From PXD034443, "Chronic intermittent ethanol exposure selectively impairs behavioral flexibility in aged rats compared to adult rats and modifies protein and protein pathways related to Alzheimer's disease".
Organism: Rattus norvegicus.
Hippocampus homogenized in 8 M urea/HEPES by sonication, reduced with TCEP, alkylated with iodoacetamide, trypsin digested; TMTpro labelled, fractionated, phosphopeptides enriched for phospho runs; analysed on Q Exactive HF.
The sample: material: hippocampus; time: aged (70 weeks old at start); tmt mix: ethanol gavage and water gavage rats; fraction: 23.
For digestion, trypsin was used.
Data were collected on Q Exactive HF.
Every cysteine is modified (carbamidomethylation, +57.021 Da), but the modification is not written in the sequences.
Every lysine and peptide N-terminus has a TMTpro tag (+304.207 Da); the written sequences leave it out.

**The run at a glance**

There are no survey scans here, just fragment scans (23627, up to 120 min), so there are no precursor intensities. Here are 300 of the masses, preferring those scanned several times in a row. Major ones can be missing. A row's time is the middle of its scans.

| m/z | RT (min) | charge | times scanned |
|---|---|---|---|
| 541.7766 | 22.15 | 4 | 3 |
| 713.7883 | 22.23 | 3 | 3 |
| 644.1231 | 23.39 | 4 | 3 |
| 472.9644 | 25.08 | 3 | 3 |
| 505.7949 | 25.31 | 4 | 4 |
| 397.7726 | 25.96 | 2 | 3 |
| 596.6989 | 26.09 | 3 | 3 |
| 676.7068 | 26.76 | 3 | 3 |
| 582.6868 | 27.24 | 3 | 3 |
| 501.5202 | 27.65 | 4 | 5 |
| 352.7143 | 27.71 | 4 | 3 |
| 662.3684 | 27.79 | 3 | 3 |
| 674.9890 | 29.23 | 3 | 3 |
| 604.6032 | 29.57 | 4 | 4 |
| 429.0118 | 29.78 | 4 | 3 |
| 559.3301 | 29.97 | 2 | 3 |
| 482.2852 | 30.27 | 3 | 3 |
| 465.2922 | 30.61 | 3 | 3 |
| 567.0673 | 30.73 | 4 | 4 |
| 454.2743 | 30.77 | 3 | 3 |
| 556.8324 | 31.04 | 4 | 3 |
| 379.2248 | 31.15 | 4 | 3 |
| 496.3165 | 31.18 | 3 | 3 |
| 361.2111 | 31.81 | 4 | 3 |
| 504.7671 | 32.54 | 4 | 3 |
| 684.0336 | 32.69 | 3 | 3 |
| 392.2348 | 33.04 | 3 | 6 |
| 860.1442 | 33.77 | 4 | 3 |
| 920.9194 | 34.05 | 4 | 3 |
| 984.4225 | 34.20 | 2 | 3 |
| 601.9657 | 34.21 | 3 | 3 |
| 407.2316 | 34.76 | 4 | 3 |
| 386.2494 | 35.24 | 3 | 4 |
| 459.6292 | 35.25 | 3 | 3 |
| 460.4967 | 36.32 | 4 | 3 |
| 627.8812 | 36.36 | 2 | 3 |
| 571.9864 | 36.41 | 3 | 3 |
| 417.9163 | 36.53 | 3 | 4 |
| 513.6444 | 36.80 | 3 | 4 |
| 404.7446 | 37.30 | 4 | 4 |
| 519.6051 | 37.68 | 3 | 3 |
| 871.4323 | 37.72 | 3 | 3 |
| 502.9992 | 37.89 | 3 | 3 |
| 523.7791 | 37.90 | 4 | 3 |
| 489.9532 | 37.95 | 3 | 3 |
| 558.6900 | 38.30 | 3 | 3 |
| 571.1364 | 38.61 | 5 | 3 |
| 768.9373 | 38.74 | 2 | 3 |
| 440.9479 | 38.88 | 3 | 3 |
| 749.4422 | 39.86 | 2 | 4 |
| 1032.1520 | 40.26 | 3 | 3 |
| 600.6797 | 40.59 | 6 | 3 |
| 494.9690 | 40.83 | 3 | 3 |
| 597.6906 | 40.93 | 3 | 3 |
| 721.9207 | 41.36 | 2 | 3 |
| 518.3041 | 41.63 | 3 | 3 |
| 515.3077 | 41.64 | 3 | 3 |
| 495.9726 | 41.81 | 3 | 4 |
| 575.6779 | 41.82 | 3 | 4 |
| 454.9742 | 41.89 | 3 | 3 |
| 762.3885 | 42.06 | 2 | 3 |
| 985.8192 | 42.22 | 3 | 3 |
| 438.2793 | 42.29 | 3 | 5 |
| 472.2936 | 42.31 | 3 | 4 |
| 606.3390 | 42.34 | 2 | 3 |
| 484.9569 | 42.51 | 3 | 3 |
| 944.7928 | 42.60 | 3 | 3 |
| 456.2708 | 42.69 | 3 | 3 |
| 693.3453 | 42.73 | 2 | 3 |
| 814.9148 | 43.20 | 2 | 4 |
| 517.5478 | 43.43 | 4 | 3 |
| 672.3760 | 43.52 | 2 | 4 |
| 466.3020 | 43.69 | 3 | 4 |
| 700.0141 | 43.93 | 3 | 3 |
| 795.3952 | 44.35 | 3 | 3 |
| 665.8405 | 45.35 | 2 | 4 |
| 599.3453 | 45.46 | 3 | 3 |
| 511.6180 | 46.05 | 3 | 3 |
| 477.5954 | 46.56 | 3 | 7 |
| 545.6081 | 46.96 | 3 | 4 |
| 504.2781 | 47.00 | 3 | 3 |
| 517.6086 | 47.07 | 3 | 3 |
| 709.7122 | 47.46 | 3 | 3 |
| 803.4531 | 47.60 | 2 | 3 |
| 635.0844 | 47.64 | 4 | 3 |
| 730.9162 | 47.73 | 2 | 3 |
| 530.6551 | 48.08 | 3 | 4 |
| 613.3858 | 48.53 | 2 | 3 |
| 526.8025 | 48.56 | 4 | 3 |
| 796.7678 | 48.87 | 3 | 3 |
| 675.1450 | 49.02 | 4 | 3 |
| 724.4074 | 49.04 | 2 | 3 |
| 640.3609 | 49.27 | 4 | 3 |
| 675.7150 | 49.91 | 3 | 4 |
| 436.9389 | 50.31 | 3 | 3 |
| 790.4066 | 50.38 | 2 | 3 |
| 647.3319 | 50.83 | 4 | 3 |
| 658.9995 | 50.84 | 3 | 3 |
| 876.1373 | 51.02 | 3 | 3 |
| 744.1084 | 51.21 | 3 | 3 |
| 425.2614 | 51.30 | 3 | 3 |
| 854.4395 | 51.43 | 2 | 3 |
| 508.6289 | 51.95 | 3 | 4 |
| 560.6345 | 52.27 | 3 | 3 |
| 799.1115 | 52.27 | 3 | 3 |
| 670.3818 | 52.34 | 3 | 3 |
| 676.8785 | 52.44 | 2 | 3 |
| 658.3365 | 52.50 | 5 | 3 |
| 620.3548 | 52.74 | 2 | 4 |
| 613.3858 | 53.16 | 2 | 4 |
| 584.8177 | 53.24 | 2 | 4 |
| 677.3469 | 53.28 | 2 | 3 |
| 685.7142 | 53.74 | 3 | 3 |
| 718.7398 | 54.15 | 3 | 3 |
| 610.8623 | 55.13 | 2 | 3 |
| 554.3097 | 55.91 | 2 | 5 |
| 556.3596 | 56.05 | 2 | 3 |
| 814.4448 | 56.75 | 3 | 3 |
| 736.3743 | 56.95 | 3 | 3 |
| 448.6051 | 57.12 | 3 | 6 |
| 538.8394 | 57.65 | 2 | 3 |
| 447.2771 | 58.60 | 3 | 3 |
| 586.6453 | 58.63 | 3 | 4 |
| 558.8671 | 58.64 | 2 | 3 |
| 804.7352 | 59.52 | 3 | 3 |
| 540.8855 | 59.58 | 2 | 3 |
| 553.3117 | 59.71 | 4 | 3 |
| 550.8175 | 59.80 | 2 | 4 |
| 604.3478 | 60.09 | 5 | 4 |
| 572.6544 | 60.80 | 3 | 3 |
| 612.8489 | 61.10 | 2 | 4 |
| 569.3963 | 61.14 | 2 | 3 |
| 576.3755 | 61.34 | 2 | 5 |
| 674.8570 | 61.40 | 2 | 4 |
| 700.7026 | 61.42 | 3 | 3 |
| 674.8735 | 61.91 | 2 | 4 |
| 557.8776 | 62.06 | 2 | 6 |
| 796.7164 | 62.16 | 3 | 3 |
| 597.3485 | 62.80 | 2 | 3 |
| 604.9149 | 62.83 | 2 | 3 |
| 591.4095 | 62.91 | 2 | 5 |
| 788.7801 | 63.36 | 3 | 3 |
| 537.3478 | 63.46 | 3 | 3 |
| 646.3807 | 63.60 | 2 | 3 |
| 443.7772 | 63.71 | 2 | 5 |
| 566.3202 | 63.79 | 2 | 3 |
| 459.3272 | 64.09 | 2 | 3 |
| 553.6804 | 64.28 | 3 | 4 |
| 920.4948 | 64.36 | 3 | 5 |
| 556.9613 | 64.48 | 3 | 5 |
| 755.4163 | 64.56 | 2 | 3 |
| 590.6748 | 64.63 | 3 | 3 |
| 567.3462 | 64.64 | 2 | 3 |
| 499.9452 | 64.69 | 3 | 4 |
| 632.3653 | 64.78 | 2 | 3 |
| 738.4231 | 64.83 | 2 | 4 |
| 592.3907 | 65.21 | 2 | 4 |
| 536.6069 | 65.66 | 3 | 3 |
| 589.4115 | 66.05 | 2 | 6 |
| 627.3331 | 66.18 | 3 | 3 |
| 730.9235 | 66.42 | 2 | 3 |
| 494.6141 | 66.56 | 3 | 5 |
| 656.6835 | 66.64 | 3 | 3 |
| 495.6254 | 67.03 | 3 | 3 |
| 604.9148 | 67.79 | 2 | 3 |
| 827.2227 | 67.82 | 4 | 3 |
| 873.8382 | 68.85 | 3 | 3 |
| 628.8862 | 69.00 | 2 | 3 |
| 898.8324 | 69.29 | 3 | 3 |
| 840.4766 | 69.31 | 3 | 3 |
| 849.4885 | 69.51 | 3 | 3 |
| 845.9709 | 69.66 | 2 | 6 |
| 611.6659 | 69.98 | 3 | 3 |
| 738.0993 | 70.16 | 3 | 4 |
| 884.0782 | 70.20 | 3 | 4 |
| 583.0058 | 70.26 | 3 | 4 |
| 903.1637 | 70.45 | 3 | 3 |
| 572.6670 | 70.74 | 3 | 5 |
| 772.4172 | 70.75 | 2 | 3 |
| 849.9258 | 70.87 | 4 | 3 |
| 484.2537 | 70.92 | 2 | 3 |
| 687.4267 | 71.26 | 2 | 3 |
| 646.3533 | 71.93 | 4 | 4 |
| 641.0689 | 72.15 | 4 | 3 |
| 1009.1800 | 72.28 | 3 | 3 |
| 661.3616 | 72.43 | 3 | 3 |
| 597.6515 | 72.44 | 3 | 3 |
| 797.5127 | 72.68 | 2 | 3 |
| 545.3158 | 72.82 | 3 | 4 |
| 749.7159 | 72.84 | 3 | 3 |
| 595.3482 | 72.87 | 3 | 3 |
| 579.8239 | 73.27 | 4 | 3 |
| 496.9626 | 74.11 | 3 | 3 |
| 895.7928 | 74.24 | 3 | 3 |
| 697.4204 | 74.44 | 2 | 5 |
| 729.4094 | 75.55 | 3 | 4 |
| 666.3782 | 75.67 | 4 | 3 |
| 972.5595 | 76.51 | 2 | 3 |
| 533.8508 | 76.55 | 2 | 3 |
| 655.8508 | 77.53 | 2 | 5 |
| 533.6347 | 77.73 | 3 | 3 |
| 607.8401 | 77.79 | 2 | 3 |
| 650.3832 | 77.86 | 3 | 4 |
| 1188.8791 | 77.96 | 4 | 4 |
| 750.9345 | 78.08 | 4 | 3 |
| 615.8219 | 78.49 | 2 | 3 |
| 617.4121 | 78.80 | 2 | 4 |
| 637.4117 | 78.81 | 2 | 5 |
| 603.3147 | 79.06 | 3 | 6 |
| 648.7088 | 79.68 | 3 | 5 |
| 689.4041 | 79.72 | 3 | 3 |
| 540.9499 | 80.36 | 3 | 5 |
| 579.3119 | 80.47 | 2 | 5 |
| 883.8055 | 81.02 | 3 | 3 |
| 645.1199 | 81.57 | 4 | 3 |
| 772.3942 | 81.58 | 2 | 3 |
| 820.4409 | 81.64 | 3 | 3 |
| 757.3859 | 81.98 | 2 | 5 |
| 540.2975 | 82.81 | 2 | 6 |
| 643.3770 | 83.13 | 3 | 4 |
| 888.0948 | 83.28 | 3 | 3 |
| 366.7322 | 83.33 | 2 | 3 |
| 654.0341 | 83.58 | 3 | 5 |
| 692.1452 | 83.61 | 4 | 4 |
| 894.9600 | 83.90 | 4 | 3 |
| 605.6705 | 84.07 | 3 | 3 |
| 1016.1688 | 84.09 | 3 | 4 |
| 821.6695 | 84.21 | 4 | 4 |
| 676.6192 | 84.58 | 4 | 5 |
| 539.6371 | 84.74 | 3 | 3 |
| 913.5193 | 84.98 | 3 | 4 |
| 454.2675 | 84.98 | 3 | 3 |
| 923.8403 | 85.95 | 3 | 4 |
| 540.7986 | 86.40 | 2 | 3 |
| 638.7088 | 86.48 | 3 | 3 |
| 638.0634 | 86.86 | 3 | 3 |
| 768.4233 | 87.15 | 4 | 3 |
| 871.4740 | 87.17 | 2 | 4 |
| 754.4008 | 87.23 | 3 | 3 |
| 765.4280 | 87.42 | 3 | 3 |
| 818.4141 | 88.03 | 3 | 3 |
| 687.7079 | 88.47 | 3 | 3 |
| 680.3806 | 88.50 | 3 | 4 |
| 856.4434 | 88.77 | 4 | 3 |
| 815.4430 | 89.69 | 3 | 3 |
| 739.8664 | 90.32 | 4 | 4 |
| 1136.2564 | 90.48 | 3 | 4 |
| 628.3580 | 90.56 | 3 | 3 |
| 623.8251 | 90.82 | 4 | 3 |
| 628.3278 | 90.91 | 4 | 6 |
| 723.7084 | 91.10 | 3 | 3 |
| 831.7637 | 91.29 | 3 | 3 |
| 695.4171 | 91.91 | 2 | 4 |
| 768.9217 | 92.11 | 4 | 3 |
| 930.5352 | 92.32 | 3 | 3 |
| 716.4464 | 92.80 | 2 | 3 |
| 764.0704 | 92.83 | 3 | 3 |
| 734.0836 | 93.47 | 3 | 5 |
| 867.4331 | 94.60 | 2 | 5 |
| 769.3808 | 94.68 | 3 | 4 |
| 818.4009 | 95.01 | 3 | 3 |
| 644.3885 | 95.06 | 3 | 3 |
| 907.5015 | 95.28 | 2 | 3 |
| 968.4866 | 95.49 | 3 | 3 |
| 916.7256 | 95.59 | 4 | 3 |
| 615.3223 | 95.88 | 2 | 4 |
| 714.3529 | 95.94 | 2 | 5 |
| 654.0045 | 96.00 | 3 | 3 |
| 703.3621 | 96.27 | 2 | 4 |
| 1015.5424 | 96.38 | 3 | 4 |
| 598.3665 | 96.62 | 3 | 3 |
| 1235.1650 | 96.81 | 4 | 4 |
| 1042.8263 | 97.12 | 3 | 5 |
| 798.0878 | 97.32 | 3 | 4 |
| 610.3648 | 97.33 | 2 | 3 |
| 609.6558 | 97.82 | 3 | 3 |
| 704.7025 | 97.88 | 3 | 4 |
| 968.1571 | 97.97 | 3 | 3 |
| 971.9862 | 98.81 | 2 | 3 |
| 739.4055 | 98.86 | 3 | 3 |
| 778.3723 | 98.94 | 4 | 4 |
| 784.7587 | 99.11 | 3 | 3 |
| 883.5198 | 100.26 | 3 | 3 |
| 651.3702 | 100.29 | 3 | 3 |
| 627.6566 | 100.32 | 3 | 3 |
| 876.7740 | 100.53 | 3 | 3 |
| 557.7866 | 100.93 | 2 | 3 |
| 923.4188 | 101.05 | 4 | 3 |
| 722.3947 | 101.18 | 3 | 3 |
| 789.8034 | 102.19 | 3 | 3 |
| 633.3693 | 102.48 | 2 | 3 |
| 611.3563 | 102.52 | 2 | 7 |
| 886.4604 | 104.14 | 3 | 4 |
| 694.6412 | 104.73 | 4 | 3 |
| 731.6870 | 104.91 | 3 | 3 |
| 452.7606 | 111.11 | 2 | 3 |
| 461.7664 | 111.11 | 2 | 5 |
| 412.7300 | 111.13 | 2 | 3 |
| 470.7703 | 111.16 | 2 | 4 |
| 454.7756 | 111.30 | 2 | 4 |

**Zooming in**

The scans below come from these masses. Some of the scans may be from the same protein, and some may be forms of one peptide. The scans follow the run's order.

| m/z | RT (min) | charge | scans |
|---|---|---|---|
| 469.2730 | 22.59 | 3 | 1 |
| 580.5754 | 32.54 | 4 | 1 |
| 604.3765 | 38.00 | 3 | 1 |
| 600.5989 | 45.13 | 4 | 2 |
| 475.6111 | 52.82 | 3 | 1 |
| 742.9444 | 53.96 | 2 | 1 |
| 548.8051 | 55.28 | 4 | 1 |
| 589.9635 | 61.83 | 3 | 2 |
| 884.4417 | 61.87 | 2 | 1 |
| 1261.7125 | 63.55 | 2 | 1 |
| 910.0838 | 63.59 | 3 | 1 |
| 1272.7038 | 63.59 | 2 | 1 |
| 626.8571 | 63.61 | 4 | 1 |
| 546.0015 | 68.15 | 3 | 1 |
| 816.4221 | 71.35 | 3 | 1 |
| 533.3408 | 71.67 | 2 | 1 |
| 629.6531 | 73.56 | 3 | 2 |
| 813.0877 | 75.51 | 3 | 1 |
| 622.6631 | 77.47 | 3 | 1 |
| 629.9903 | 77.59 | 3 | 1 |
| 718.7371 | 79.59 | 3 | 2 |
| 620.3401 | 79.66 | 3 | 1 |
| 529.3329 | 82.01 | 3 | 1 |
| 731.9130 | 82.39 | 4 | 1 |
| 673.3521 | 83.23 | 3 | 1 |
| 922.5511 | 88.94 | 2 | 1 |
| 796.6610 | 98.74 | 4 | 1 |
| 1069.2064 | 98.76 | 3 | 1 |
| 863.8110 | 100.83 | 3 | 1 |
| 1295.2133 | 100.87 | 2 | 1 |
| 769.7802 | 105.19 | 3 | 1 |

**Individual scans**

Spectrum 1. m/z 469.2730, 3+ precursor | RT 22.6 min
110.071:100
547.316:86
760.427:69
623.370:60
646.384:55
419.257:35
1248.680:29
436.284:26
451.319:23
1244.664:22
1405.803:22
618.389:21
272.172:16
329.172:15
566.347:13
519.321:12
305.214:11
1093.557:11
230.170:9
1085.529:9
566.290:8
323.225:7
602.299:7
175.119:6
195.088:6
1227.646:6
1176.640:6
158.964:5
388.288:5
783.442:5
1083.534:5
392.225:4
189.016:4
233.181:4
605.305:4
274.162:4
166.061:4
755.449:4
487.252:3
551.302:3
Best match: NQVHGDK
Assignment confidence: confident, 99%
Other candidates: nothing close
Source protein: Guanine nucleotide-binding protein subunit alpha-13 (Gna13, Q6Q7Y5)
Ion assignments: y1 at 451.319 | y2 at 566.347 | y3 at 623.370 | y4 at 760.427 | b1 at 419.257 | b2 at 547.316 | b3 at 646.384 | b4 at 783.442 | b4(2+) at 392.225 | a2 at 519.321 | a3 at 618.389 | a4 at 755.449 | prec at 1405.803 | internal-HG at 195.088 | immonium H at 110.071 | cleaved tag at 305.214

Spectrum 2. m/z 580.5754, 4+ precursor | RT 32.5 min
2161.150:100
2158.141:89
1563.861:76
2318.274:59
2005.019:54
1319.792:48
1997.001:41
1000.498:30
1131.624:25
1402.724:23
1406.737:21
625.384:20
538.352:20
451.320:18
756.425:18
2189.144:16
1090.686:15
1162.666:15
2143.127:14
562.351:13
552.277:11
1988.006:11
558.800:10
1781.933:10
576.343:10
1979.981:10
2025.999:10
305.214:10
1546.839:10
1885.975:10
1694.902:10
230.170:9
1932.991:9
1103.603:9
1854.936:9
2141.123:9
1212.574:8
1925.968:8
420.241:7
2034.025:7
Best match: RDVKPDEDMSSK
Assignment confidence: confident, 99%
Other candidates: nothing close
Source protein: Enhancer trap locus 4 (Etl4, A0A8I6GEH8)
Ion assignments: y1 at 451.320 | y2 at 538.352 | y3 at 625.384 | y4 at 756.425 | y6 at 1000.498 | y8 at 1212.574 | b2 at 576.343 | b6 at 1319.792 | b8 at 1563.861 | b9 at 1694.902 | b10 at 1781.933 | b4-NH3 at 1090.686 | b8-NH3 at 1546.839 | cleaved tag at 305.214

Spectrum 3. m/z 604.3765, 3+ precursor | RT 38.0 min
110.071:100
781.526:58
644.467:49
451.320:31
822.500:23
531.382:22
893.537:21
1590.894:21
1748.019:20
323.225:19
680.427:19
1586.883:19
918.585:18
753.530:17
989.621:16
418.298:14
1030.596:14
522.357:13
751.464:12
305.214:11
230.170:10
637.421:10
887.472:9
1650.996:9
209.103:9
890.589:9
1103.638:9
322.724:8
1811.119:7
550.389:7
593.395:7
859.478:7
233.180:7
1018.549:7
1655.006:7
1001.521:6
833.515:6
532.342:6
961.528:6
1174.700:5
Best match: ILLHHAANSVK
Assignment confidence: confident, 99%
Other candidates: nothing close
Source protein: Succinate-semialdehyde dehydrogenase, mitochondrial (Aldh5a1, P51650)
Ion assignments: y1 at 451.320 | y2 at 550.389 | y3 at 637.421 | y4 at 751.464 | y5 at 822.500 | y6 at 893.537 | y7 at 1030.596 | b1 at 418.298 | b2 at 531.382 | b3 at 644.467 | b4 at 781.526 | b5 at 918.585 | b6 at 989.621 | b8 at 1174.700 | a4 at 753.530 | a5 at 890.589 | prec at 1811.119 | internal-HA at 209.103 | immonium H at 110.071 | cleaved tag at 305.214

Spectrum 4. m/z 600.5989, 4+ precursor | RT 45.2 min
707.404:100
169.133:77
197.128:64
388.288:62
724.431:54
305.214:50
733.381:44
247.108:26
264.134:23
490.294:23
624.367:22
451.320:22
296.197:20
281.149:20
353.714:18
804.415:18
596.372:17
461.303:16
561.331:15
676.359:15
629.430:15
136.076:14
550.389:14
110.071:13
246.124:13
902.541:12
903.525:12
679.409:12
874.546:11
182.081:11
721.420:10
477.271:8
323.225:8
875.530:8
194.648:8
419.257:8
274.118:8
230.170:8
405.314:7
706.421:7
Best match: not identified

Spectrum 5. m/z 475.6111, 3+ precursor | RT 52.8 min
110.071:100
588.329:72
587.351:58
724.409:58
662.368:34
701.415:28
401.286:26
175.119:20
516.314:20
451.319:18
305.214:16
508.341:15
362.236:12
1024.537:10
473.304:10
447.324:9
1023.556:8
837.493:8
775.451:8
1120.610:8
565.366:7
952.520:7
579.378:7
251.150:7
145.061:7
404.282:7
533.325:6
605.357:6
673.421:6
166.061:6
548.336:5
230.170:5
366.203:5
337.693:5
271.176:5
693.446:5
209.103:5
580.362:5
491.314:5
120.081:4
Best match: PADLHADLLR
Assignment confidence: confident, 99%
Other candidates: nothing close
Source protein: Succinate-semialdehyde dehydrogenase, mitochondrial (Aldh5a1, P51650)
Ion assignments: y1 at 175.119 | y3 at 401.286 | y4 at 516.314 | y5 at 587.351 | y6 at 724.409 | y7 at 837.493 | y8 at 952.520 | y9 at 1023.556 | b2 at 473.304 | b3 at 588.329 | b4 at 701.415 | b7 at 1024.537 | y2-NH3 at 271.176 | a4 at 673.421 | internal-HA at 209.103 | internal-LH at 251.150 | immonium H at 110.071 | cleaved tag at 305.214

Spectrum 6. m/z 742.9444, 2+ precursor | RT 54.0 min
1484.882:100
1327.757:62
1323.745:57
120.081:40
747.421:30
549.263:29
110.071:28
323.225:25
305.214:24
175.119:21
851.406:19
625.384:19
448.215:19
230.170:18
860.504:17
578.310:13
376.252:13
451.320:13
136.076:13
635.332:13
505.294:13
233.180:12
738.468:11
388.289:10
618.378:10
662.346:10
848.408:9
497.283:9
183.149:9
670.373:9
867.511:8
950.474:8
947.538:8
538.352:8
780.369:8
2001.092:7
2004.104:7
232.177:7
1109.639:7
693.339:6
Best match: AELEISSK
Assignment confidence: confident, 99%
Other candidates: nothing close
Source protein: Enhancer trap locus 4 (Etl4, A0A8I6GEH8)
Ion assignments: y1 at 451.320 | y2 at 538.352 | y3 at 625.384 | y4 at 738.468 | y5 at 867.511 | y7 at 1109.639 | b1 at 376.252 | b2 at 505.294 | b3 at 618.378 | b4 at 747.421 | b5 at 860.504 | b6 at 947.538 | prec at 1484.882 | cleaved tag at 305.214

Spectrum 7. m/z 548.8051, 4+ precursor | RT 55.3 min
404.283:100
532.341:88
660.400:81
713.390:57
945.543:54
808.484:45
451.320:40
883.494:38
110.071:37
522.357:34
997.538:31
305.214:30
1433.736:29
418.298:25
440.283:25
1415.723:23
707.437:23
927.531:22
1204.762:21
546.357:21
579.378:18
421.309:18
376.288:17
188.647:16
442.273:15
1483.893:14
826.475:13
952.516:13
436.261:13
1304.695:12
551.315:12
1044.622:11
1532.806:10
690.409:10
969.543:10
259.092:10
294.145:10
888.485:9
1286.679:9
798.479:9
Best match: VQQVEEMVHTQQK
Assignment confidence: confident, 99%
Other candidates: nothing close
Source protein: Palmdelphin (Palmd, Q4KM62)
Ion assignments: y1 at 451.320 | y2 at 579.378 | y3 at 707.437 | y4 at 808.484 | y5 at 945.543 | y8 at 1304.695 | y9 at 1433.736 | y10 at 1532.806 | b1 at 404.283 | b2 at 532.341 | b3 at 660.400 | y3-NH3 at 690.409 | y5-H2O at 927.531 | y8-H2O at 1286.679 | y9-H2O at 1415.723 | a1 at 376.288 | internal-EE at 259.092 | immonium H at 110.071 | cleaved tag at 305.214

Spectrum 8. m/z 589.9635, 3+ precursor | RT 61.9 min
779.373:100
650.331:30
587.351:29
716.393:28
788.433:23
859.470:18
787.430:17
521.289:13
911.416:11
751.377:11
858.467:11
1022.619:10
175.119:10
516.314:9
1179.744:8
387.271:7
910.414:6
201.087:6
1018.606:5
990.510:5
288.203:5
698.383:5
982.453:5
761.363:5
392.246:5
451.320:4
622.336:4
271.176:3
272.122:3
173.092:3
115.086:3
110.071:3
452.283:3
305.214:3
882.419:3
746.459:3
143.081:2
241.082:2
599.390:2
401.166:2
Best match: SEEEMAAEAEVLR
Assignment confidence: confident, 99%
Other candidates: nothing close
Source protein: Bis(5'-adenosyl)-triphosphatase (Fhit, Q9JIX3)
Ion assignments: y1 at 175.119 | y2 at 288.203 | y3 at 387.271 | y4 at 516.314 | y5 at 587.351 | y6 at 716.393 | y7 at 787.430 | y8 at 858.467 | b1 at 392.246 | b2 at 521.289 | b3 at 650.331 | b4 at 779.373 | b5 at 910.414 | y2-NH3 at 271.176 | y6-H2O at 698.383 | b4-H2O at 761.363 | a3 at 622.336 | a4 at 751.377 | a5 at 882.419 | internal-AA-CO at 115.086 | internal-AA at 143.081 | internal-AE-CO at 173.092 | internal-AE at 201.087 | internal-AAE at 272.122 | internal-AEAE at 401.166 | cleaved tag at 305.214

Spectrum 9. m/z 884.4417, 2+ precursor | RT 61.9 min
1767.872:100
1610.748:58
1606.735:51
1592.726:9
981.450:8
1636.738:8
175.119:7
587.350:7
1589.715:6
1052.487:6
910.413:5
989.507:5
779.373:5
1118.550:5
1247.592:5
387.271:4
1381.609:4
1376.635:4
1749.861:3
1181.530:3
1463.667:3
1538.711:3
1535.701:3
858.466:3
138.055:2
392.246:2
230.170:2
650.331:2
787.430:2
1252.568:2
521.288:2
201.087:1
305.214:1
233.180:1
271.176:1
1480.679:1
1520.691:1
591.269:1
The same neutral mass as scan 8, at another charge and at about the same time. The peaks in common include that scan's b3, b4, b5, y1, y3, y5, y7 and y8.
Best match: SEEEMAAEAEVLR
Assignment confidence: confident, 99%
Other candidates: nothing close
Source protein: Bis(5'-adenosyl)-triphosphatase (Fhit, Q9JIX3)
Ion assignments: y1 at 175.119 | y3 at 387.271 | y5 at 587.350 | y7 at 787.430 | y8 at 858.466 | y9 at 989.507 | y10 at 1118.550 | y11 at 1247.592 | y12 at 1376.635 | b1 at 392.246 | b2 at 521.288 | b3 at 650.331 | b4 at 779.373 | b5 at 910.413 | b6 at 981.450 | b7 at 1052.487 | b8 at 1181.530 | b9 at 1252.568 | b10 at 1381.609 | b11 at 1480.679 | y2-NH3 at 271.176 | prec at 1767.872 | cleaved tag at 305.214

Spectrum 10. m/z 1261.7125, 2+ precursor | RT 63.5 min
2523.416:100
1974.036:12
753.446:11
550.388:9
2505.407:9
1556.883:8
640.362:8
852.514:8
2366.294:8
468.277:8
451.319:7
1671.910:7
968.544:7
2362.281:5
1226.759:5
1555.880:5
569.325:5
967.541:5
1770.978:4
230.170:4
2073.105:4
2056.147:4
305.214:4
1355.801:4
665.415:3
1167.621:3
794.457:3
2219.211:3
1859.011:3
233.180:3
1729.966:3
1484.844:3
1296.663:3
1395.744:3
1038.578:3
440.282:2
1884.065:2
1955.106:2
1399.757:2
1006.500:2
Best match: YTALVDAEEKEDVK
Assignment confidence: confident, 99%
Other candidates: nothing close
Source protein: ATP synthase peripheral stalk subunit d, mitochondrial (Atp5pd, P31399)
Ion assignments: y1 at 451.319 | y2 at 550.388 | y3 at 665.415 | y4 at 794.457 | y5 at 1226.759 | y6 at 1355.801 | y7 at 1484.844 | y8 at 1555.880 | b1 at 468.277 | b2 at 569.325 | b3 at 640.362 | b4 at 753.446 | b5 at 852.514 | b6 at 967.541 | b7 at 1038.578 | b8 at 1167.621 | b9 at 1296.663 | y12-H2O(2+) at 968.544 | a1 at 440.282 | cleaved tag at 305.214 | y8 13C at 1556.883

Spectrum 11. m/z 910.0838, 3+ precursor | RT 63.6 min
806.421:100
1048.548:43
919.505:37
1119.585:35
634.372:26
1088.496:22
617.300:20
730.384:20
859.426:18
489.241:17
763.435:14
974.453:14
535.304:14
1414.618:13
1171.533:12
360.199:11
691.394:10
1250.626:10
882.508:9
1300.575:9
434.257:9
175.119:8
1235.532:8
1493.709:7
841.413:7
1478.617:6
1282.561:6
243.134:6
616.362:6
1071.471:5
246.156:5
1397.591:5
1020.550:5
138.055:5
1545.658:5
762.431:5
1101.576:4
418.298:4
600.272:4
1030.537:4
Best match: ETVGDLEAMNEM[Oxidation]NDELQENAR
Assignment confidence: confident, 99%
Other candidates: nothing close
Source protein: Dynactin subunit 1 (Dctn1, P28023)
Ion assignments: y1 at 175.119 | y2 at 246.156 | y3 at 360.199 | y4 at 489.241 | y5 at 617.300 | y6 at 730.384 | y7 at 859.426 | y8 at 974.453 | y9 at 1088.496 | y10 at 1235.532 | y12 at 1478.617 | b1 at 434.257 | b2 at 535.304 | b3 at 634.372 | b4 at 691.394 | b5 at 806.421 | b6 at 919.505 | b7 at 1048.548 | b8 at 1119.585 | b9 at 1250.626 | b11 at 1493.709 | y5-NH3 at 600.272 | y7-H2O at 841.413 | y9-NH3 at 1071.471 | y10-CH4SO at 1171.533 | y11-CH4SO at 1300.575 | y12-CH4SO at 1414.618 | y13-CH4SO at 1545.658 | b3-H2O at 616.362 | b7-H2O at 1030.537 | b8-H2O at 1101.576 | a7 at 1020.550 | internal-LE at 243.134

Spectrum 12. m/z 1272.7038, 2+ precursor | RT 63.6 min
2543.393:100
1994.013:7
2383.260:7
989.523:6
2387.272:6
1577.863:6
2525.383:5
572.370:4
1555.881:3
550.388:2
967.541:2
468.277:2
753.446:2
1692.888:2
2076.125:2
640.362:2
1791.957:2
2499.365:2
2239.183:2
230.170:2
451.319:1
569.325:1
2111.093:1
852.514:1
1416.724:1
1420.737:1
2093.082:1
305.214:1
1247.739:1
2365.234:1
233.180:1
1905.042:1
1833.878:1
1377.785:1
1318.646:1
Compared with scan 10, this peptide measures about 21.98 Da heavier. Shared peaks include scan 10's b1, b2, b3, b4, b5, b6, y1 and y2. Shifted by that mass: scan 10's b9 to 1318.646, y6 to 1377.785, y8 to 1577.863.
Best match: YTALVDAEEKEDVK and a sodium ion in place of a proton (+21.982 Da), position not fixed by the fragments
Assignment confidence: fairly confident, 90%
Other candidates: nothing close
Source protein: ATP synthase peripheral stalk subunit d, mitochondrial (Atp5pd, P31399)
Ion assignments: y1 at 451.319 | y2 at 550.388 | y6 at 1377.785 | y8 at 1577.863 | y9 at 1692.888 | y10 at 1791.957 | y11 at 1905.042 | b1 at 468.277 | b2 at 569.325 | b3 at 640.362 | b4 at 753.446 | b5 at 852.514 | b6 at 967.541 | b9 at 1318.646 | cleaved tag at 305.214

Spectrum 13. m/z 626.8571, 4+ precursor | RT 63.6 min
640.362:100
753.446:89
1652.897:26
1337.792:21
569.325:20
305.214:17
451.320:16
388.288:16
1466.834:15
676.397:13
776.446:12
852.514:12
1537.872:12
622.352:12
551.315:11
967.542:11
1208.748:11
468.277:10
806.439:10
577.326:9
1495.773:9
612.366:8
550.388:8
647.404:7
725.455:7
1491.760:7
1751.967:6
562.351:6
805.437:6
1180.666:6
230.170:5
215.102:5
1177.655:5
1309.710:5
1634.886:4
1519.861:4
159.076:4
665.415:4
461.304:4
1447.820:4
Relative to scan 10, this peptide measures about 18.01 Da lighter. The peaks in common include scan 10's b2, b3, b4, b5, b6, y1, y2 and y3. Shifted by that mass: scan 10's y4 to 776.446, y5 to 1208.748, y6 to 1337.792, y7 to 1466.834, y8 to 1537.872.
Best match: YTALVDAEEKE[Dehydrated]DVK
Assignment confidence: tentative, 50%
Other candidates: YTALVDAEEKED[Dehydrated]VK, doubtful, 35%
Source protein: ATP synthase peripheral stalk subunit d, mitochondrial (Atp5pd, P31399)
Ion assignments (top candidate): y1 at 451.320 | y2 at 550.388 | y3 at 665.415 | y4 at 776.446 | y5 at 1208.748 | y6 at 1337.792 | y7 at 1466.834 | y8 at 1537.872 | y9 at 1652.897 | y10 at 1751.967 | y11(3+) at 622.352 | b1 at 468.277 | b2 at 569.325 | b3 at 640.362 | b4 at 753.446 | b5 at 852.514 | b6 at 967.542 | y3-H2O at 647.404 | y8-H2O at 1519.861 | y9-H2O at 1634.886 | b2-H2O at 551.315 | a3 at 612.366 | a4 at 725.455 | internal-VD at 215.102 | internal-EK at 562.351 | cleaved tag at 305.214

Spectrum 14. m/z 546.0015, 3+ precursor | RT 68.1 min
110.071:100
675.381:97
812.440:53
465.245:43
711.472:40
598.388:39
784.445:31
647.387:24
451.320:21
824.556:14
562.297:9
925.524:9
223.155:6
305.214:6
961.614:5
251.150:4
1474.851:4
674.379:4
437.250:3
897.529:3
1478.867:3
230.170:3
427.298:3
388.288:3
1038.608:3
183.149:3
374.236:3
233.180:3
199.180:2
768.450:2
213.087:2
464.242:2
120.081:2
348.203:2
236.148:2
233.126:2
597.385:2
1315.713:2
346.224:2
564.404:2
Best match: CPLHIIFK
Assignment confidence: confident, 99%
Other candidates: nothing close
Source protein: 6-phosphofructo-2-kinase/fructose-2,6-bisphosphatase 2 (Pfkfb2, Q9JJH5)
Ion assignments: y1 at 451.320 | y2 at 598.388 | y3 at 711.472 | y4 at 824.556 | y5 at 961.614 | b1 at 465.245 | b2 at 562.297 | b3 at 675.381 | b4 at 812.440 | b5 at 925.524 | b6 at 1038.608 | a1 at 437.250 | a3 at 647.387 | a4 at 784.445 | a5 at 897.529 | internal-LH-CO at 223.155 | internal-LH at 251.150 | internal-PLH at 348.203 | immonium H at 110.071 | immonium F at 120.081 | cleaved tag at 305.214

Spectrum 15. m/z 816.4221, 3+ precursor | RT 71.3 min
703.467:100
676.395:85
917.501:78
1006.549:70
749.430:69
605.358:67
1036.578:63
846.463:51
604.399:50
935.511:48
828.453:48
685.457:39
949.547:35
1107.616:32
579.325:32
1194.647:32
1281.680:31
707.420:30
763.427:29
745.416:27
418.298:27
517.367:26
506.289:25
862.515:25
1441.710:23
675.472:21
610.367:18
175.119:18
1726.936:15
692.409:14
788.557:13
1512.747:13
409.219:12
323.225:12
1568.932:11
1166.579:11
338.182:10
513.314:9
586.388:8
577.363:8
Best match: SNVASTAACSSASSLGLGLAYR
Assignment confidence: confident, 99%
Other candidates: nothing close
Source protein: Alpha-internexin (Ina, P23565)
Ion assignments: y1 at 175.119 | y2 at 338.182 | y3 at 409.219 | y5 at 579.325 | y6 at 692.409 | y7 at 749.430 | y8 at 862.515 | y9 at 949.547 | y10 at 1036.578 | y11 at 1107.616 | y12 at 1194.647 | y13 at 1281.680 | y14 at 1441.710 | y15 at 1512.747 | b2 at 506.289 | b3 at 605.358 | b4 at 676.395 | b5 at 763.427 | b7 at 935.511 | b8 at 1006.549 | b9 at 1166.579 | b5-H2O at 745.416 | b6-H2O at 846.463 | b7-H2O at 917.501 | a3 at 577.363

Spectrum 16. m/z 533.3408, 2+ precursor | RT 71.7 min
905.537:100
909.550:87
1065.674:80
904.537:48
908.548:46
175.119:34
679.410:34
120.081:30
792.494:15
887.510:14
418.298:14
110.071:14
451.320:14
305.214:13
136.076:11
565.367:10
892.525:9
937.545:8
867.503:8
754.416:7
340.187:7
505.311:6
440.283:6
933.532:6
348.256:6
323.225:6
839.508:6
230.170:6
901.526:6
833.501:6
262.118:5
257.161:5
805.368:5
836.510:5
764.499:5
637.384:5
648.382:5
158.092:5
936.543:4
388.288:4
Best match: LFGGVLR
Assignment confidence: leaning, 70%
Other candidates: LFGGLVR, doubtful, 15%
Source protein: Cartilage associated protein (Crtap, A0A096MK61), if the peptide is right
Ion assignments (top candidate): y1 at 175.119 | y6 at 648.382 | b1 at 418.298 | b2 at 565.367 | b4 at 679.410 | y1-NH3 at 158.092 | prec at 1065.674 | immonium F at 120.081 | cleaved tag at 305.214

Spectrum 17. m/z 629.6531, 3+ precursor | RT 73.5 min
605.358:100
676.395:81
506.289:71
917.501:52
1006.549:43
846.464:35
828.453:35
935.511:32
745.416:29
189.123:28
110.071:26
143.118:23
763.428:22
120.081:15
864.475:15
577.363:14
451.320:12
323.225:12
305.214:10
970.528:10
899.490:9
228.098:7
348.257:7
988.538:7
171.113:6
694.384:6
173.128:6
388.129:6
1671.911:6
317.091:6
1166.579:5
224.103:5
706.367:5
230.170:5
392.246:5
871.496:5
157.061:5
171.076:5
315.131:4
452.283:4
Against scan 15, this peptide measures about 560.31 Da lighter. The peaks in common include scan 15's b2, b3, b4, b5, b7, b8 and b9. Moved by the same mass: that scan's y7 to 189.123 (y2 here).
Best match: SNVASTAACSSASSLGL
Assignment confidence: confident, 99%
Other candidates: nothing close
Source protein: Alpha-internexin (Ina, P23565)
Ion assignments: y2 at 189.123 | b1 at 392.246 | b2 at 506.289 | b3 at 605.358 | b4 at 676.395 | b5 at 763.428 | b6 at 864.475 | b7 at 935.511 | b8 at 1006.549 | b9 at 1166.579 | y2-H2O at 171.113 | b5-H2O at 745.416 | b6-H2O at 846.464 | b7-H2O at 917.501 | b8-H2O at 988.538 | a3 at 577.363 | cleaved tag at 305.214

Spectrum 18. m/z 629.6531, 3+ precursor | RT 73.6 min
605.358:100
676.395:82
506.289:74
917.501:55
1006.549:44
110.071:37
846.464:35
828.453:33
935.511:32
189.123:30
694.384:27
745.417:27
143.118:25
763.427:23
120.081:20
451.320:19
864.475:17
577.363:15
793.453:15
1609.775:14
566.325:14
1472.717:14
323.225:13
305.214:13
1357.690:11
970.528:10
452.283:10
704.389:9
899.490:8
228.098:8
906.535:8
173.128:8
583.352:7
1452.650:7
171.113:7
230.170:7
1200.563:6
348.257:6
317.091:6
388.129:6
Same precursor as scan 17 and at about the same time. Shared peaks include scan 17's b2, b3, b4, b5, b6, b7, b8 and y2.
Best match: SNVASTAACSSASSLGL
Assignment confidence: confident, 99%
Other candidates: nothing close
Source protein: Alpha-internexin (Ina, P23565)
Ion assignments: y2 at 189.123 | b2 at 506.289 | b3 at 605.358 | b4 at 676.395 | b5 at 763.427 | b6 at 864.475 | b7 at 935.511 | b8 at 1006.549 | y2-H2O at 171.113 | b5-H2O at 745.417 | b6-H2O at 846.464 | b7-H2O at 917.501 | a3 at 577.363 | cleaved tag at 305.214

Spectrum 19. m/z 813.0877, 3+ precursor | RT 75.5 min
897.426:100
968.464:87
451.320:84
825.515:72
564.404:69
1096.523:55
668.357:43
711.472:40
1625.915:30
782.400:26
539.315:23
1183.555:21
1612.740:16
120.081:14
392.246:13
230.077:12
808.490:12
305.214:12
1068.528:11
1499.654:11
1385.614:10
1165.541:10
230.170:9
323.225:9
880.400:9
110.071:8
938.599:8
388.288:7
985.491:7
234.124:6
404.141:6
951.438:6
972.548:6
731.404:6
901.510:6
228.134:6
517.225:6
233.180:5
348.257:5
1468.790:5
Best match: SFENDAQSSDNINFLK
Assignment confidence: confident, 99%
Other candidates: nothing close
Source protein: Phosphatidylinositol 3,4,5-trisphosphate 5-phosphatase 2 (Inppl1, Q9WVR3)
Ion assignments: y1 at 451.320 | y2 at 564.404 | y3 at 711.472 | y4 at 825.515 | y5 at 938.599 | b1 at 392.246 | b2 at 539.315 | b3 at 668.357 | b4 at 782.400 | b5 at 897.426 | b6 at 968.464 | b7 at 1096.523 | b8 at 1183.555 | b10 at 1385.614 | b11 at 1499.654 | b12 at 1612.740 | y4-NH3 at 808.490 | b5-NH3 at 880.400 | b6-NH3 at 951.438 | b8-H2O at 1165.541 | a7 at 1068.528 | internal-NI at 228.134 | internal-ND at 230.077 | internal-SSDN at 404.141 | immonium F at 120.081 | cleaved tag at 305.214

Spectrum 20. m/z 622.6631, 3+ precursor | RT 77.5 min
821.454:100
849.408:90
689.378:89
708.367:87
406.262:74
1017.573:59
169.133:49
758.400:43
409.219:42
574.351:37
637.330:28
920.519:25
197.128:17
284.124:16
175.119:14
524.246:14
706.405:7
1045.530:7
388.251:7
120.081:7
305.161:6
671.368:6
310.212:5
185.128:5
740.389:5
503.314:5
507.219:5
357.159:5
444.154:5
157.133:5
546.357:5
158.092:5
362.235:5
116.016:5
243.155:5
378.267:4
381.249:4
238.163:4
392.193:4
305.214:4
Best match: TPADCPVIAIDSFR
Assignment confidence: confident, 99%
Other candidates: nothing close
Source protein: Endoplasmic reticulum resident protein 44 (Erp44, A6KJF6)
Ion assignments: y1 at 175.119 | y3 at 409.219 | y4 at 524.246 | y5 at 637.330 | y6 at 708.367 | y7 at 821.454 | y8 at 920.519 | y9 at 1017.573 | b1 at 406.262 | b2 at 503.314 | b3 at 574.351 | b4 at 689.378 | b5 at 849.408 | b7 at 1045.530 | y1-NH3 at 158.092 | y2-NH3 at 305.161 | y3-NH3 at 392.193 | y4-NH3 at 507.219 | b4-H2O at 671.368 | a1 at 378.267 | a3 at 546.357 | internal-IA-CO at 157.133 | internal-PV-CO at 169.133 | internal-IA at 185.128 | internal-PV at 197.128 | internal-PAD at 284.124 | internal-PVI at 310.212 | internal-CPV at 357.159 | internal-PVIA at 381.249 | internal-PADC at 444.154 | immonium F at 120.081 | cleaved tag at 305.214

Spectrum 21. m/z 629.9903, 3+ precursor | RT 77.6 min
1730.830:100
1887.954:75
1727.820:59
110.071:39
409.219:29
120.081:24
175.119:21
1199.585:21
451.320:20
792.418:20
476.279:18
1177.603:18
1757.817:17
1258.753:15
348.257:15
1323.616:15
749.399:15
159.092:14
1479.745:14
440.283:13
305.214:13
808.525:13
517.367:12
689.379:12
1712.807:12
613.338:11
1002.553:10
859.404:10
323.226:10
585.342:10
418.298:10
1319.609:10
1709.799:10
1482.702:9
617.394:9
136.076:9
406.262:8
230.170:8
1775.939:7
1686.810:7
Best match: no reliable match

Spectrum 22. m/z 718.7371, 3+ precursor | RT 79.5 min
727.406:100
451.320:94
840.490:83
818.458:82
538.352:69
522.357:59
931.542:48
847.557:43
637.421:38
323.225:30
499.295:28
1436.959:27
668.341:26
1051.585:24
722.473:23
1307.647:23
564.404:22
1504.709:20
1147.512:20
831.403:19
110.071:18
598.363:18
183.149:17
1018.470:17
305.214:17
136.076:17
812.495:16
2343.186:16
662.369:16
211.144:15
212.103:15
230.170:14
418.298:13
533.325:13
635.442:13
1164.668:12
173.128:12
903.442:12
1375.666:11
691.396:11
Best match: EVGEVLCTDPLVSK
Assignment confidence: confident, 98%
Other candidates: nothing close
Source protein: Succinate-semialdehyde dehydrogenase, mitochondrial (Aldh5a1, P51650)
Ion assignments: y1 at 451.320 | y2 at 538.352 | y3 at 637.421 | y5 at 847.557 | b2 at 533.325 | b5 at 818.458 | b6 at 931.542 | b9 at 1307.647 | cleaved tag at 305.214

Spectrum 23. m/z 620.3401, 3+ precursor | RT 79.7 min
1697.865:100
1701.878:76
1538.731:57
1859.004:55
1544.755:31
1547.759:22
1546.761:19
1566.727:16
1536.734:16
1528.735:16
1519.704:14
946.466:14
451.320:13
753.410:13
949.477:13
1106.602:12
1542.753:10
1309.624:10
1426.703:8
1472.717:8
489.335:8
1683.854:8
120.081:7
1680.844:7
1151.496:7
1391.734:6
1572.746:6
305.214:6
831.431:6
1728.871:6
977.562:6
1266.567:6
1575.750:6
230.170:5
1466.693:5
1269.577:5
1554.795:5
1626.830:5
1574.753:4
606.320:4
Best match: YGIDEYLEVK with a sodium ion in place of a proton (+21.982 Da); the site is not settled
Assignment confidence: tentative, 40%
Other candidates: nothing close
Source protein: Succinate-semialdehyde dehydrogenase, mitochondrial (Aldh5a1, P51650), if the peptide is right
Ion assignments: y1 at 451.320 | y5 at 977.562 | y6 at 1106.602 | y9 at 1391.734 | b4 at 753.410 | b8 at 1309.624 | prec at 1859.004 | cleaved tag at 305.214

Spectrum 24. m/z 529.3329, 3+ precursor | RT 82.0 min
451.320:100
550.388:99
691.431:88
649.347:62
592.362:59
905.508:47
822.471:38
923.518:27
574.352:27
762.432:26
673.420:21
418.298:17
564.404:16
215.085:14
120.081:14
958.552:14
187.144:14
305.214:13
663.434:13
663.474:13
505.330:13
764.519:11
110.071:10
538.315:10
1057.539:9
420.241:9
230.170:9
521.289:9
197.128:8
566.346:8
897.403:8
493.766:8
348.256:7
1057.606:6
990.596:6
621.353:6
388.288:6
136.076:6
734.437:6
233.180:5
Best match: LSSVMTIVK
Assignment confidence: confident, 99%
Other candidates: nothing close
Source protein: Similar to putative RNA methyltransferase (Predicted) (Mrm3, A6HGV3)
Ion assignments: y1 at 451.320 | y2 at 550.388 | y3 at 663.474 | y4 at 764.519 | b1 at 418.298 | b2 at 505.330 | b3 at 592.362 | b4 at 691.431 | b5 at 822.471 | b6 at 923.518 | b3-H2O at 574.352 | b4-H2O at 673.420 | b6-H2O at 905.508 | a4 at 663.434 | cleaved tag at 305.214

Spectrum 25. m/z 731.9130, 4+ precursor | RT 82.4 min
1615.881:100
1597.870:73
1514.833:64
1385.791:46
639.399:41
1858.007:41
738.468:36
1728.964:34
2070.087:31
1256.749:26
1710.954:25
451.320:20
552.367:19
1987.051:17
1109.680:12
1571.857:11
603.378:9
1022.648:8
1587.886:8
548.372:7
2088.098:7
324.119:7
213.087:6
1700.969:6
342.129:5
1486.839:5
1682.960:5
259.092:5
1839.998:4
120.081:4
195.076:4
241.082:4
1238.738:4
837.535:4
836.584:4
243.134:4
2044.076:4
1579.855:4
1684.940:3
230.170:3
Best match: KVGESFEETLEETVVSTK
Assignment confidence: confident, 99%
Other candidates: nothing close
Source protein: Alpha-internexin (Ina, P23565)
Ion assignments: y1 at 451.320 | y2 at 552.367 | y3 at 639.399 | y4 at 738.468 | y5 at 837.535 | b2 at 836.584 | b4 at 1022.648 | b5 at 1109.680 | b6 at 1256.749 | b7 at 1385.791 | b8 at 1514.833 | b9 at 1615.881 | b10 at 1728.964 | b11 at 1858.007 | b12 at 1987.051 | b13 at 2088.098 | b6-H2O at 1238.738 | b9-H2O at 1597.870 | b10-H2O at 1710.954 | b11-H2O at 1839.998 | b13-H2O at 2070.087 | a8 at 1486.839 | a9 at 1587.886 | a10 at 1700.969 | internal-EE-H2O at 241.082 | internal-LE at 243.134 | internal-EE at 259.092 | immonium F at 120.081

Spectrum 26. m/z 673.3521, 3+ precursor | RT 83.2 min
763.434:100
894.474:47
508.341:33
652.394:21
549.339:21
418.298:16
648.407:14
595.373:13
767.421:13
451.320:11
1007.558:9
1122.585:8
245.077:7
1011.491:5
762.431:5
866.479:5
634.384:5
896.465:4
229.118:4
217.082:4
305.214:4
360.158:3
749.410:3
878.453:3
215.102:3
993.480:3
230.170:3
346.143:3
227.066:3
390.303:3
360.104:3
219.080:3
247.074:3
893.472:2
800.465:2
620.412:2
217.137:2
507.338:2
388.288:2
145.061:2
Best match: IMVDMLDEDGSGK
Assignment confidence: confident, 99%
Other candidates: nothing close
Source protein: Calpain-2 catalytic subunit (Capn2, Q07009)
Ion assignments: y1 at 451.320 | y2 at 508.341 | y3 at 595.373 | y4 at 652.394 | y5 at 767.421 | y6 at 896.465 | y7 at 1011.491 | b1 at 418.298 | b2 at 549.339 | b3 at 648.407 | b4 at 763.434 | b5 at 894.474 | b6 at 1007.558 | b7 at 1122.585 | y4-H2O at 634.384 | y5-H2O at 749.410 | y6-H2O at 878.453 | y7-H2O at 993.480 | a1 at 390.303 | a3 at 620.412 | a5 at 866.479 | internal-GS at 145.061 | internal-VD at 215.102 | internal-DE-CO at 217.082 | internal-DM-CO at 219.080 | internal-DE-H2O at 227.066 | internal-LD at 229.118 | internal-DE at 245.077 | internal-DM at 247.074 | internal-MVD at 346.143 | internal-DED at 360.104 | internal-DML at 360.158 | cleaved tag at 305.214

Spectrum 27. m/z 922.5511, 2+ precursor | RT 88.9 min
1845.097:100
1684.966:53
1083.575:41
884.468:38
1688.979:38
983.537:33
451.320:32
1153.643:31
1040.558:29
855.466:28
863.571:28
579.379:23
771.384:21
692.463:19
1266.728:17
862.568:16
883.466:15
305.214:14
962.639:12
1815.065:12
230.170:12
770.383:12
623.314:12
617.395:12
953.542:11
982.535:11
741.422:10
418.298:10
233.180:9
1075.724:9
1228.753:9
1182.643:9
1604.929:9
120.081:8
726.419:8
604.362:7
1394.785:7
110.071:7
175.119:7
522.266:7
Best match: GCTFLVGLIQK
Assignment confidence: confident, 99%
Other candidates: nothing close
Source protein: Calpain-2 catalytic subunit (Capn2, Q07009)
Ion assignments: y1 at 451.320 | y2 at 579.379 | y3 at 692.463 | y5 at 862.568 | b2 at 522.266 | b3 at 623.314 | b4 at 770.383 | b5 at 883.466 | b6 at 982.535 | a5 at 855.466 | immonium F at 120.081 | cleaved tag at 305.214

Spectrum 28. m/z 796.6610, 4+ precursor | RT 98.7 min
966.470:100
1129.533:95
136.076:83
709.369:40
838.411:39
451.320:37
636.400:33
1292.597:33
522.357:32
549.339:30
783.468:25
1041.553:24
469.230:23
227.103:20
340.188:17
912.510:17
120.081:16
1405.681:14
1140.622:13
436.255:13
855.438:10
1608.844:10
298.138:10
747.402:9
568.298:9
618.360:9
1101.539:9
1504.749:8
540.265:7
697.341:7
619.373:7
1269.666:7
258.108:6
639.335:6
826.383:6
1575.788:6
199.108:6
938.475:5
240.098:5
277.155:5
Best match: MLCEQYYLVAPELEVEEFNAK
Assignment confidence: confident, 99%
Other candidates: nothing close
Source protein: Protein-serine/threonine kinase (Pdk3, A6IPZ9)
Ion assignments: y1 at 451.320 | y2 at 522.357 | y3 at 636.400 | y4 at 783.468 | y5 at 912.510 | y6 at 1041.553 | y7 at 1140.622 | y8 at 1269.666 | y11 at 1608.844 | b1 at 436.255 | b2 at 549.339 | b3 at 709.369 | b4 at 838.411 | b5 at 966.470 | b6 at 1129.533 | b7 at 1292.597 | b8 at 1405.681 | b9 at 1504.749 | b10 at 1575.788 | y3-NH3 at 619.373 | a5 at 938.475 | a6 at 1101.539 | internal-PE-CO at 199.108 | internal-PE at 227.103 | internal-EQ-H2O at 240.098 | internal-EQ at 258.108 | internal-YL at 277.155 | internal-APE at 298.138 | internal-PEL at 340.188 | internal-PELE at 469.230 | internal-PELEV at 568.298 | internal-PELEVE at 697.341 | immonium F at 120.081 | immonium Y at 136.076

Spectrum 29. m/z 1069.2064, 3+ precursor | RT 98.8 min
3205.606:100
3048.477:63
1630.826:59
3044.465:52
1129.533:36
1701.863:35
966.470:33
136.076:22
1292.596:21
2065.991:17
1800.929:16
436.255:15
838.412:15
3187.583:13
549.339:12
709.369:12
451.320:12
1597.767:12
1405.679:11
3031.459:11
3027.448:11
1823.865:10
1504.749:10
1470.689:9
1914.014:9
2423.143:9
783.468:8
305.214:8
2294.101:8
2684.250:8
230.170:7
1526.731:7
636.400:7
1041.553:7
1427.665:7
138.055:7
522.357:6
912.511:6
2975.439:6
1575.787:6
Relative to scan 28, the neutral mass is about 21.98 Da heavier. Recurring here: that scan's b9, b10, y1, y2, y3, y4, y5 and y6. Shifted by that mass: that scan's y11 to 1630.826.
Best match: MLCEQYYLVAPELEVEEFNAK + a sodium ion in place of a proton (+21.982 Da) (site open)
Assignment confidence: fairly confident, 90%
Other candidates: nothing close
Source protein: Protein-serine/threonine kinase (Pdk3, A6IPZ9)
Ion assignments: y1 at 451.320 | y2 at 522.357 | y3 at 636.400 | y4 at 783.468 | y5 at 912.511 | y6 at 1041.553 | y11 at 1630.826 | y12 at 1701.863 | y13 at 1800.929 | y14 at 1914.014 | b1 at 436.255 | b2 at 549.339 | b3 at 709.369 | b4 at 838.412 | b5 at 966.470 | b6 at 1129.533 | b7 at 1292.596 | b8 at 1405.679 | b9 at 1504.749 | b10 at 1575.787 | b12 at 1823.865 | b14 at 2065.991 | b16 at 2294.101 | b17 at 2423.143 | b19 at 2684.250 | prec at 3205.606 | immonium Y at 136.076 | cleaved tag at 305.214

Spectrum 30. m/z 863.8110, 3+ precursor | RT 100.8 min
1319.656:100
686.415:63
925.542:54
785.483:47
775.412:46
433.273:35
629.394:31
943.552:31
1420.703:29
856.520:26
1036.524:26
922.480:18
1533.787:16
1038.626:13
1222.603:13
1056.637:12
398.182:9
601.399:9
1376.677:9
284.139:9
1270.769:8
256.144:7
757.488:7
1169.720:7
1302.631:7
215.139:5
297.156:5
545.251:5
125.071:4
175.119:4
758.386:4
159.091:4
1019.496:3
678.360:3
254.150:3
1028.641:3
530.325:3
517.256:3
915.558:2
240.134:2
Best match: QPVGVASIITPWNFPSAMITR
Assignment confidence: confident, 99%
Other candidates: nothing close
Source protein: Succinate-semialdehyde dehydrogenase, mitochondrial (Aldh5a1, P51650)
Ion assignments: y1 at 175.119 | y6 at 678.360 | y7 at 775.412 | y8 at 922.480 | y9 at 1036.524 | y10 at 1222.603 | y11 at 1319.656 | y12 at 1420.703 | y13 at 1533.787 | b1 at 433.273 | b2 at 530.325 | b3 at 629.394 | b4 at 686.415 | b5 at 785.483 | b6 at 856.520 | b7 at 943.552 | b8 at 1056.637 | b9 at 1169.720 | b10 at 1270.769 | y7-NH3 at 758.386 | y9-NH3 at 1019.496 | y11-NH3 at 1302.631 | b7-H2O at 925.542 | b8-H2O at 1038.626 | a3 at 601.399 | a5 at 757.488 | a7 at 915.558 | a8 at 1028.641 | internal-IT at 215.139 | internal-PVG at 254.150 | internal-PW-CO at 256.144 | internal-PW at 284.139 | internal-PWN at 398.182 | internal-PWNF at 545.251 | immonium W at 159.091

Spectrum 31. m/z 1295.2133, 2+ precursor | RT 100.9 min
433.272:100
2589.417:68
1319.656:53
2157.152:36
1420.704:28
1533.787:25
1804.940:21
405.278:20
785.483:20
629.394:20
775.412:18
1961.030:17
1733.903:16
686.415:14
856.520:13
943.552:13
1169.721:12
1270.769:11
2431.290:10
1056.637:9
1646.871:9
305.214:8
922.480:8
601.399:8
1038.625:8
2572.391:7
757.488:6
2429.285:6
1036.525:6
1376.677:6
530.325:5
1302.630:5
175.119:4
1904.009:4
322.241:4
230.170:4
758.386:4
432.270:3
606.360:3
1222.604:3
The same neutral mass as scan 30, in a different charge state and at about the same time. The peaks in common include scan 30's y1, y7, y8, y9, y10, y11, y12 and y13.
Best match: QPVGVASIITPWNFPSAMITR
Assignment confidence: confident, 99%
Other candidates: nothing close
Source protein: Succinate-semialdehyde dehydrogenase, mitochondrial (Aldh5a1, P51650)
Ion assignments: y1 at 175.119 | y7 at 775.412 | y8 at 922.480 | y9 at 1036.525 | y10 at 1222.604 | y11 at 1319.656 | y12 at 1420.704 | y13 at 1533.787 | y14 at 1646.871 | y15 at 1733.903 | y16 at 1804.940 | y17 at 1904.009 | y18 at 1961.030 | y20 at 2157.152 | b1 at 433.272 | b2 at 530.325 | b3 at 629.394 | b4 at 686.415 | b5 at 785.483 | b6 at 856.520 | b7 at 943.552 | b8 at 1056.637 | b9 at 1169.721 | b10 at 1270.769 | y7-NH3 at 758.386 | y11-NH3 at 1302.630 | b8-H2O at 1038.625 | a1 at 405.278 | a3 at 601.399 | a5 at 757.488 | prec at 2589.417 | cleaved tag at 305.214

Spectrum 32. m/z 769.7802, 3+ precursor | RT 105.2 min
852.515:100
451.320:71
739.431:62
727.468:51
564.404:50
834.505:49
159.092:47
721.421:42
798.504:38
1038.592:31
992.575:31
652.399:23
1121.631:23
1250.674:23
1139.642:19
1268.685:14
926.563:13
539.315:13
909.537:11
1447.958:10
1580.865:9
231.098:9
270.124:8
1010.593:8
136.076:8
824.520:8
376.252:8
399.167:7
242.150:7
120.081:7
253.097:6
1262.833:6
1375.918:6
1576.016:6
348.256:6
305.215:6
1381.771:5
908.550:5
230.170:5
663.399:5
Best match: AYLSIWTELQAYIK
Assignment confidence: confident, 99%
Other candidates: nothing close
Source protein: Adenylyl cyclase-associated protein 1 (Cap1, Q08163)
Ion assignments: y1 at 451.320 | y2 at 564.404 | y3 at 727.468 | y4 at 798.504 | y5 at 926.563 | b1 at 376.252 | b2 at 539.315 | b3 at 652.399 | b4 at 739.431 | b5 at 852.515 | b6 at 1038.592 | b7 at 1139.642 | b8 at 1268.685 | b9 at 1381.771 | b11 at 1580.865 | y5-NH3 at 909.537 | b4-H2O at 721.421 | b5-H2O at 834.505 | b7-H2O at 1121.631 | b8-H2O at 1250.674 | a1 at 348.256 | a5 at 824.520 | a6 at 1010.593 | internal-TE at 231.098 | internal-LQ at 242.150 | immonium Y at 136.076 | immonium W at 159.092 | cleaved tag at 305.215

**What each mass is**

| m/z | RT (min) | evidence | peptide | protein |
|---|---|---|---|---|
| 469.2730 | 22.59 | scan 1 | NQVHGDK | Gna13 |
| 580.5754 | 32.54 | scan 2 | RDVKPDEDMSSK | Etl4 |
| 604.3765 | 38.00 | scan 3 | ILLHHAANSVK | Aldh5a1 |
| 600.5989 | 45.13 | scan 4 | no label | - |
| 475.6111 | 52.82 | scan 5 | PADLHADLLR | Aldh5a1 |
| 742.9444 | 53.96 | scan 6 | AELEISSK | Etl4 |
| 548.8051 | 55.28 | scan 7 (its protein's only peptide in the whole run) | VQQVEEMVHTQQK | Palmd (rests on one peptide) |
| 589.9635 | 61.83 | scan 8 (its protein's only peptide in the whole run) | SEEEMAAEAEVLR | Fhit (rests on one peptide) |
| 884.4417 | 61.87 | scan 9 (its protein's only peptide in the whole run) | SEEEMAAEAEVLR | Fhit (rests on one peptide) |
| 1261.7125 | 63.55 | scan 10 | YTALVDAEEKEDVK | Atp5pd |
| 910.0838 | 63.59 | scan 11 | ETVGDLEAMNEM[Oxidation]NDELQENAR | Dctn1 |
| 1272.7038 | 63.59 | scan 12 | YTALVDAEEKEDVK, carrying a sodium ion in place of a proton (+21.982 Da) at an undetermined site | Atp5pd |
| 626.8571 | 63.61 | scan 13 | YTALVDAEEKE[Dehydrated]DVK (site uncertain) | Atp5pd |
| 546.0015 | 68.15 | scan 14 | CPLHIIFK | Pfkfb2 |
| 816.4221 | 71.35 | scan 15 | SNVASTAACSSASSLGLGLAYR | Ina |
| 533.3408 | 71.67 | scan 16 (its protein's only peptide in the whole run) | LFGGVLR (uncertain) | Crtap, if the peptide is right (rests on one peptide) |
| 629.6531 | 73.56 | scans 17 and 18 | SNVASTAACSSASSLGL | Ina |
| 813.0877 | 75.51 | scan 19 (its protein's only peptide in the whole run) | SFENDAQSSDNINFLK | Inppl1 (rests on one peptide) |
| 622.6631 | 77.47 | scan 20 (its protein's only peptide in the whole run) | TPADCPVIAIDSFR | Erp44 (rests on one peptide) |
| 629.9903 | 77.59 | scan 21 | no label | - |
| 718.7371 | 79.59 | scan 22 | EVGEVLCTDPLVSK | Aldh5a1 |
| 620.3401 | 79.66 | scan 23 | YGIDEYLEVK plus a sodium ion in place of a proton (+21.982 Da), site not determined (only a guess) | Aldh5a1, if the peptide is right |
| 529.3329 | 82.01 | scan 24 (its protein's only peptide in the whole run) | LSSVMTIVK | Mrm3 (rests on one peptide) |
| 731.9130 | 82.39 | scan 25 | KVGESFEETLEETVVSTK | Ina |
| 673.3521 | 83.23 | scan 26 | IMVDMLDEDGSGK | Capn2 |
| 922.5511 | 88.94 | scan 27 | GCTFLVGLIQK | Capn2 |
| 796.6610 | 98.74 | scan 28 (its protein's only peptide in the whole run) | MLCEQYYLVAPELEVEEFNAK | Pdk3 (rests on one peptide) |
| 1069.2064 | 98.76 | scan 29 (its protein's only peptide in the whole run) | MLCEQYYLVAPELEVEEFNAK with a sodium ion in place of a proton (+21.982 Da) (unlocalised) | Pdk3 (rests on one peptide) |
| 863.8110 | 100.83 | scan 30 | QPVGVASIITPWNFPSAMITR | Aldh5a1 |
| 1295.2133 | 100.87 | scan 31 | QPVGVASIITPWNFPSAMITR | Aldh5a1 |
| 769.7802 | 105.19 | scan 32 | AYLSIWTELQAYIK | Cap1 |

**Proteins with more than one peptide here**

- Scans 2 and 6: 2 peptides of Enhancer trap locus 4 (Etl4, A0A8I6GEH8). These scans cover residues 423-434 and 733-740 of its 1992 residues.
- Scans 3, 5, 22, 30 and 31: 4 peptides of Succinate-semialdehyde dehydrogenase, mitochondrial (Aldh5a1, P51650). These scans cover residues 39-48, 181-201, 254-267 and 279-289 of its 523 residues. Scan 23 may belong here too.
- Scans 15, 17, 18 and 25: 3 peptides of Alpha-internexin (Ina, P23565). These scans cover residues 46-67 and 470-487 of its 505 residues.
- Scans 26 and 27: 2 peptides of Calpain-2 catalytic subunit (Capn2, Q07009). These scans cover residues 404-414 and 579-591 of its 700 residues.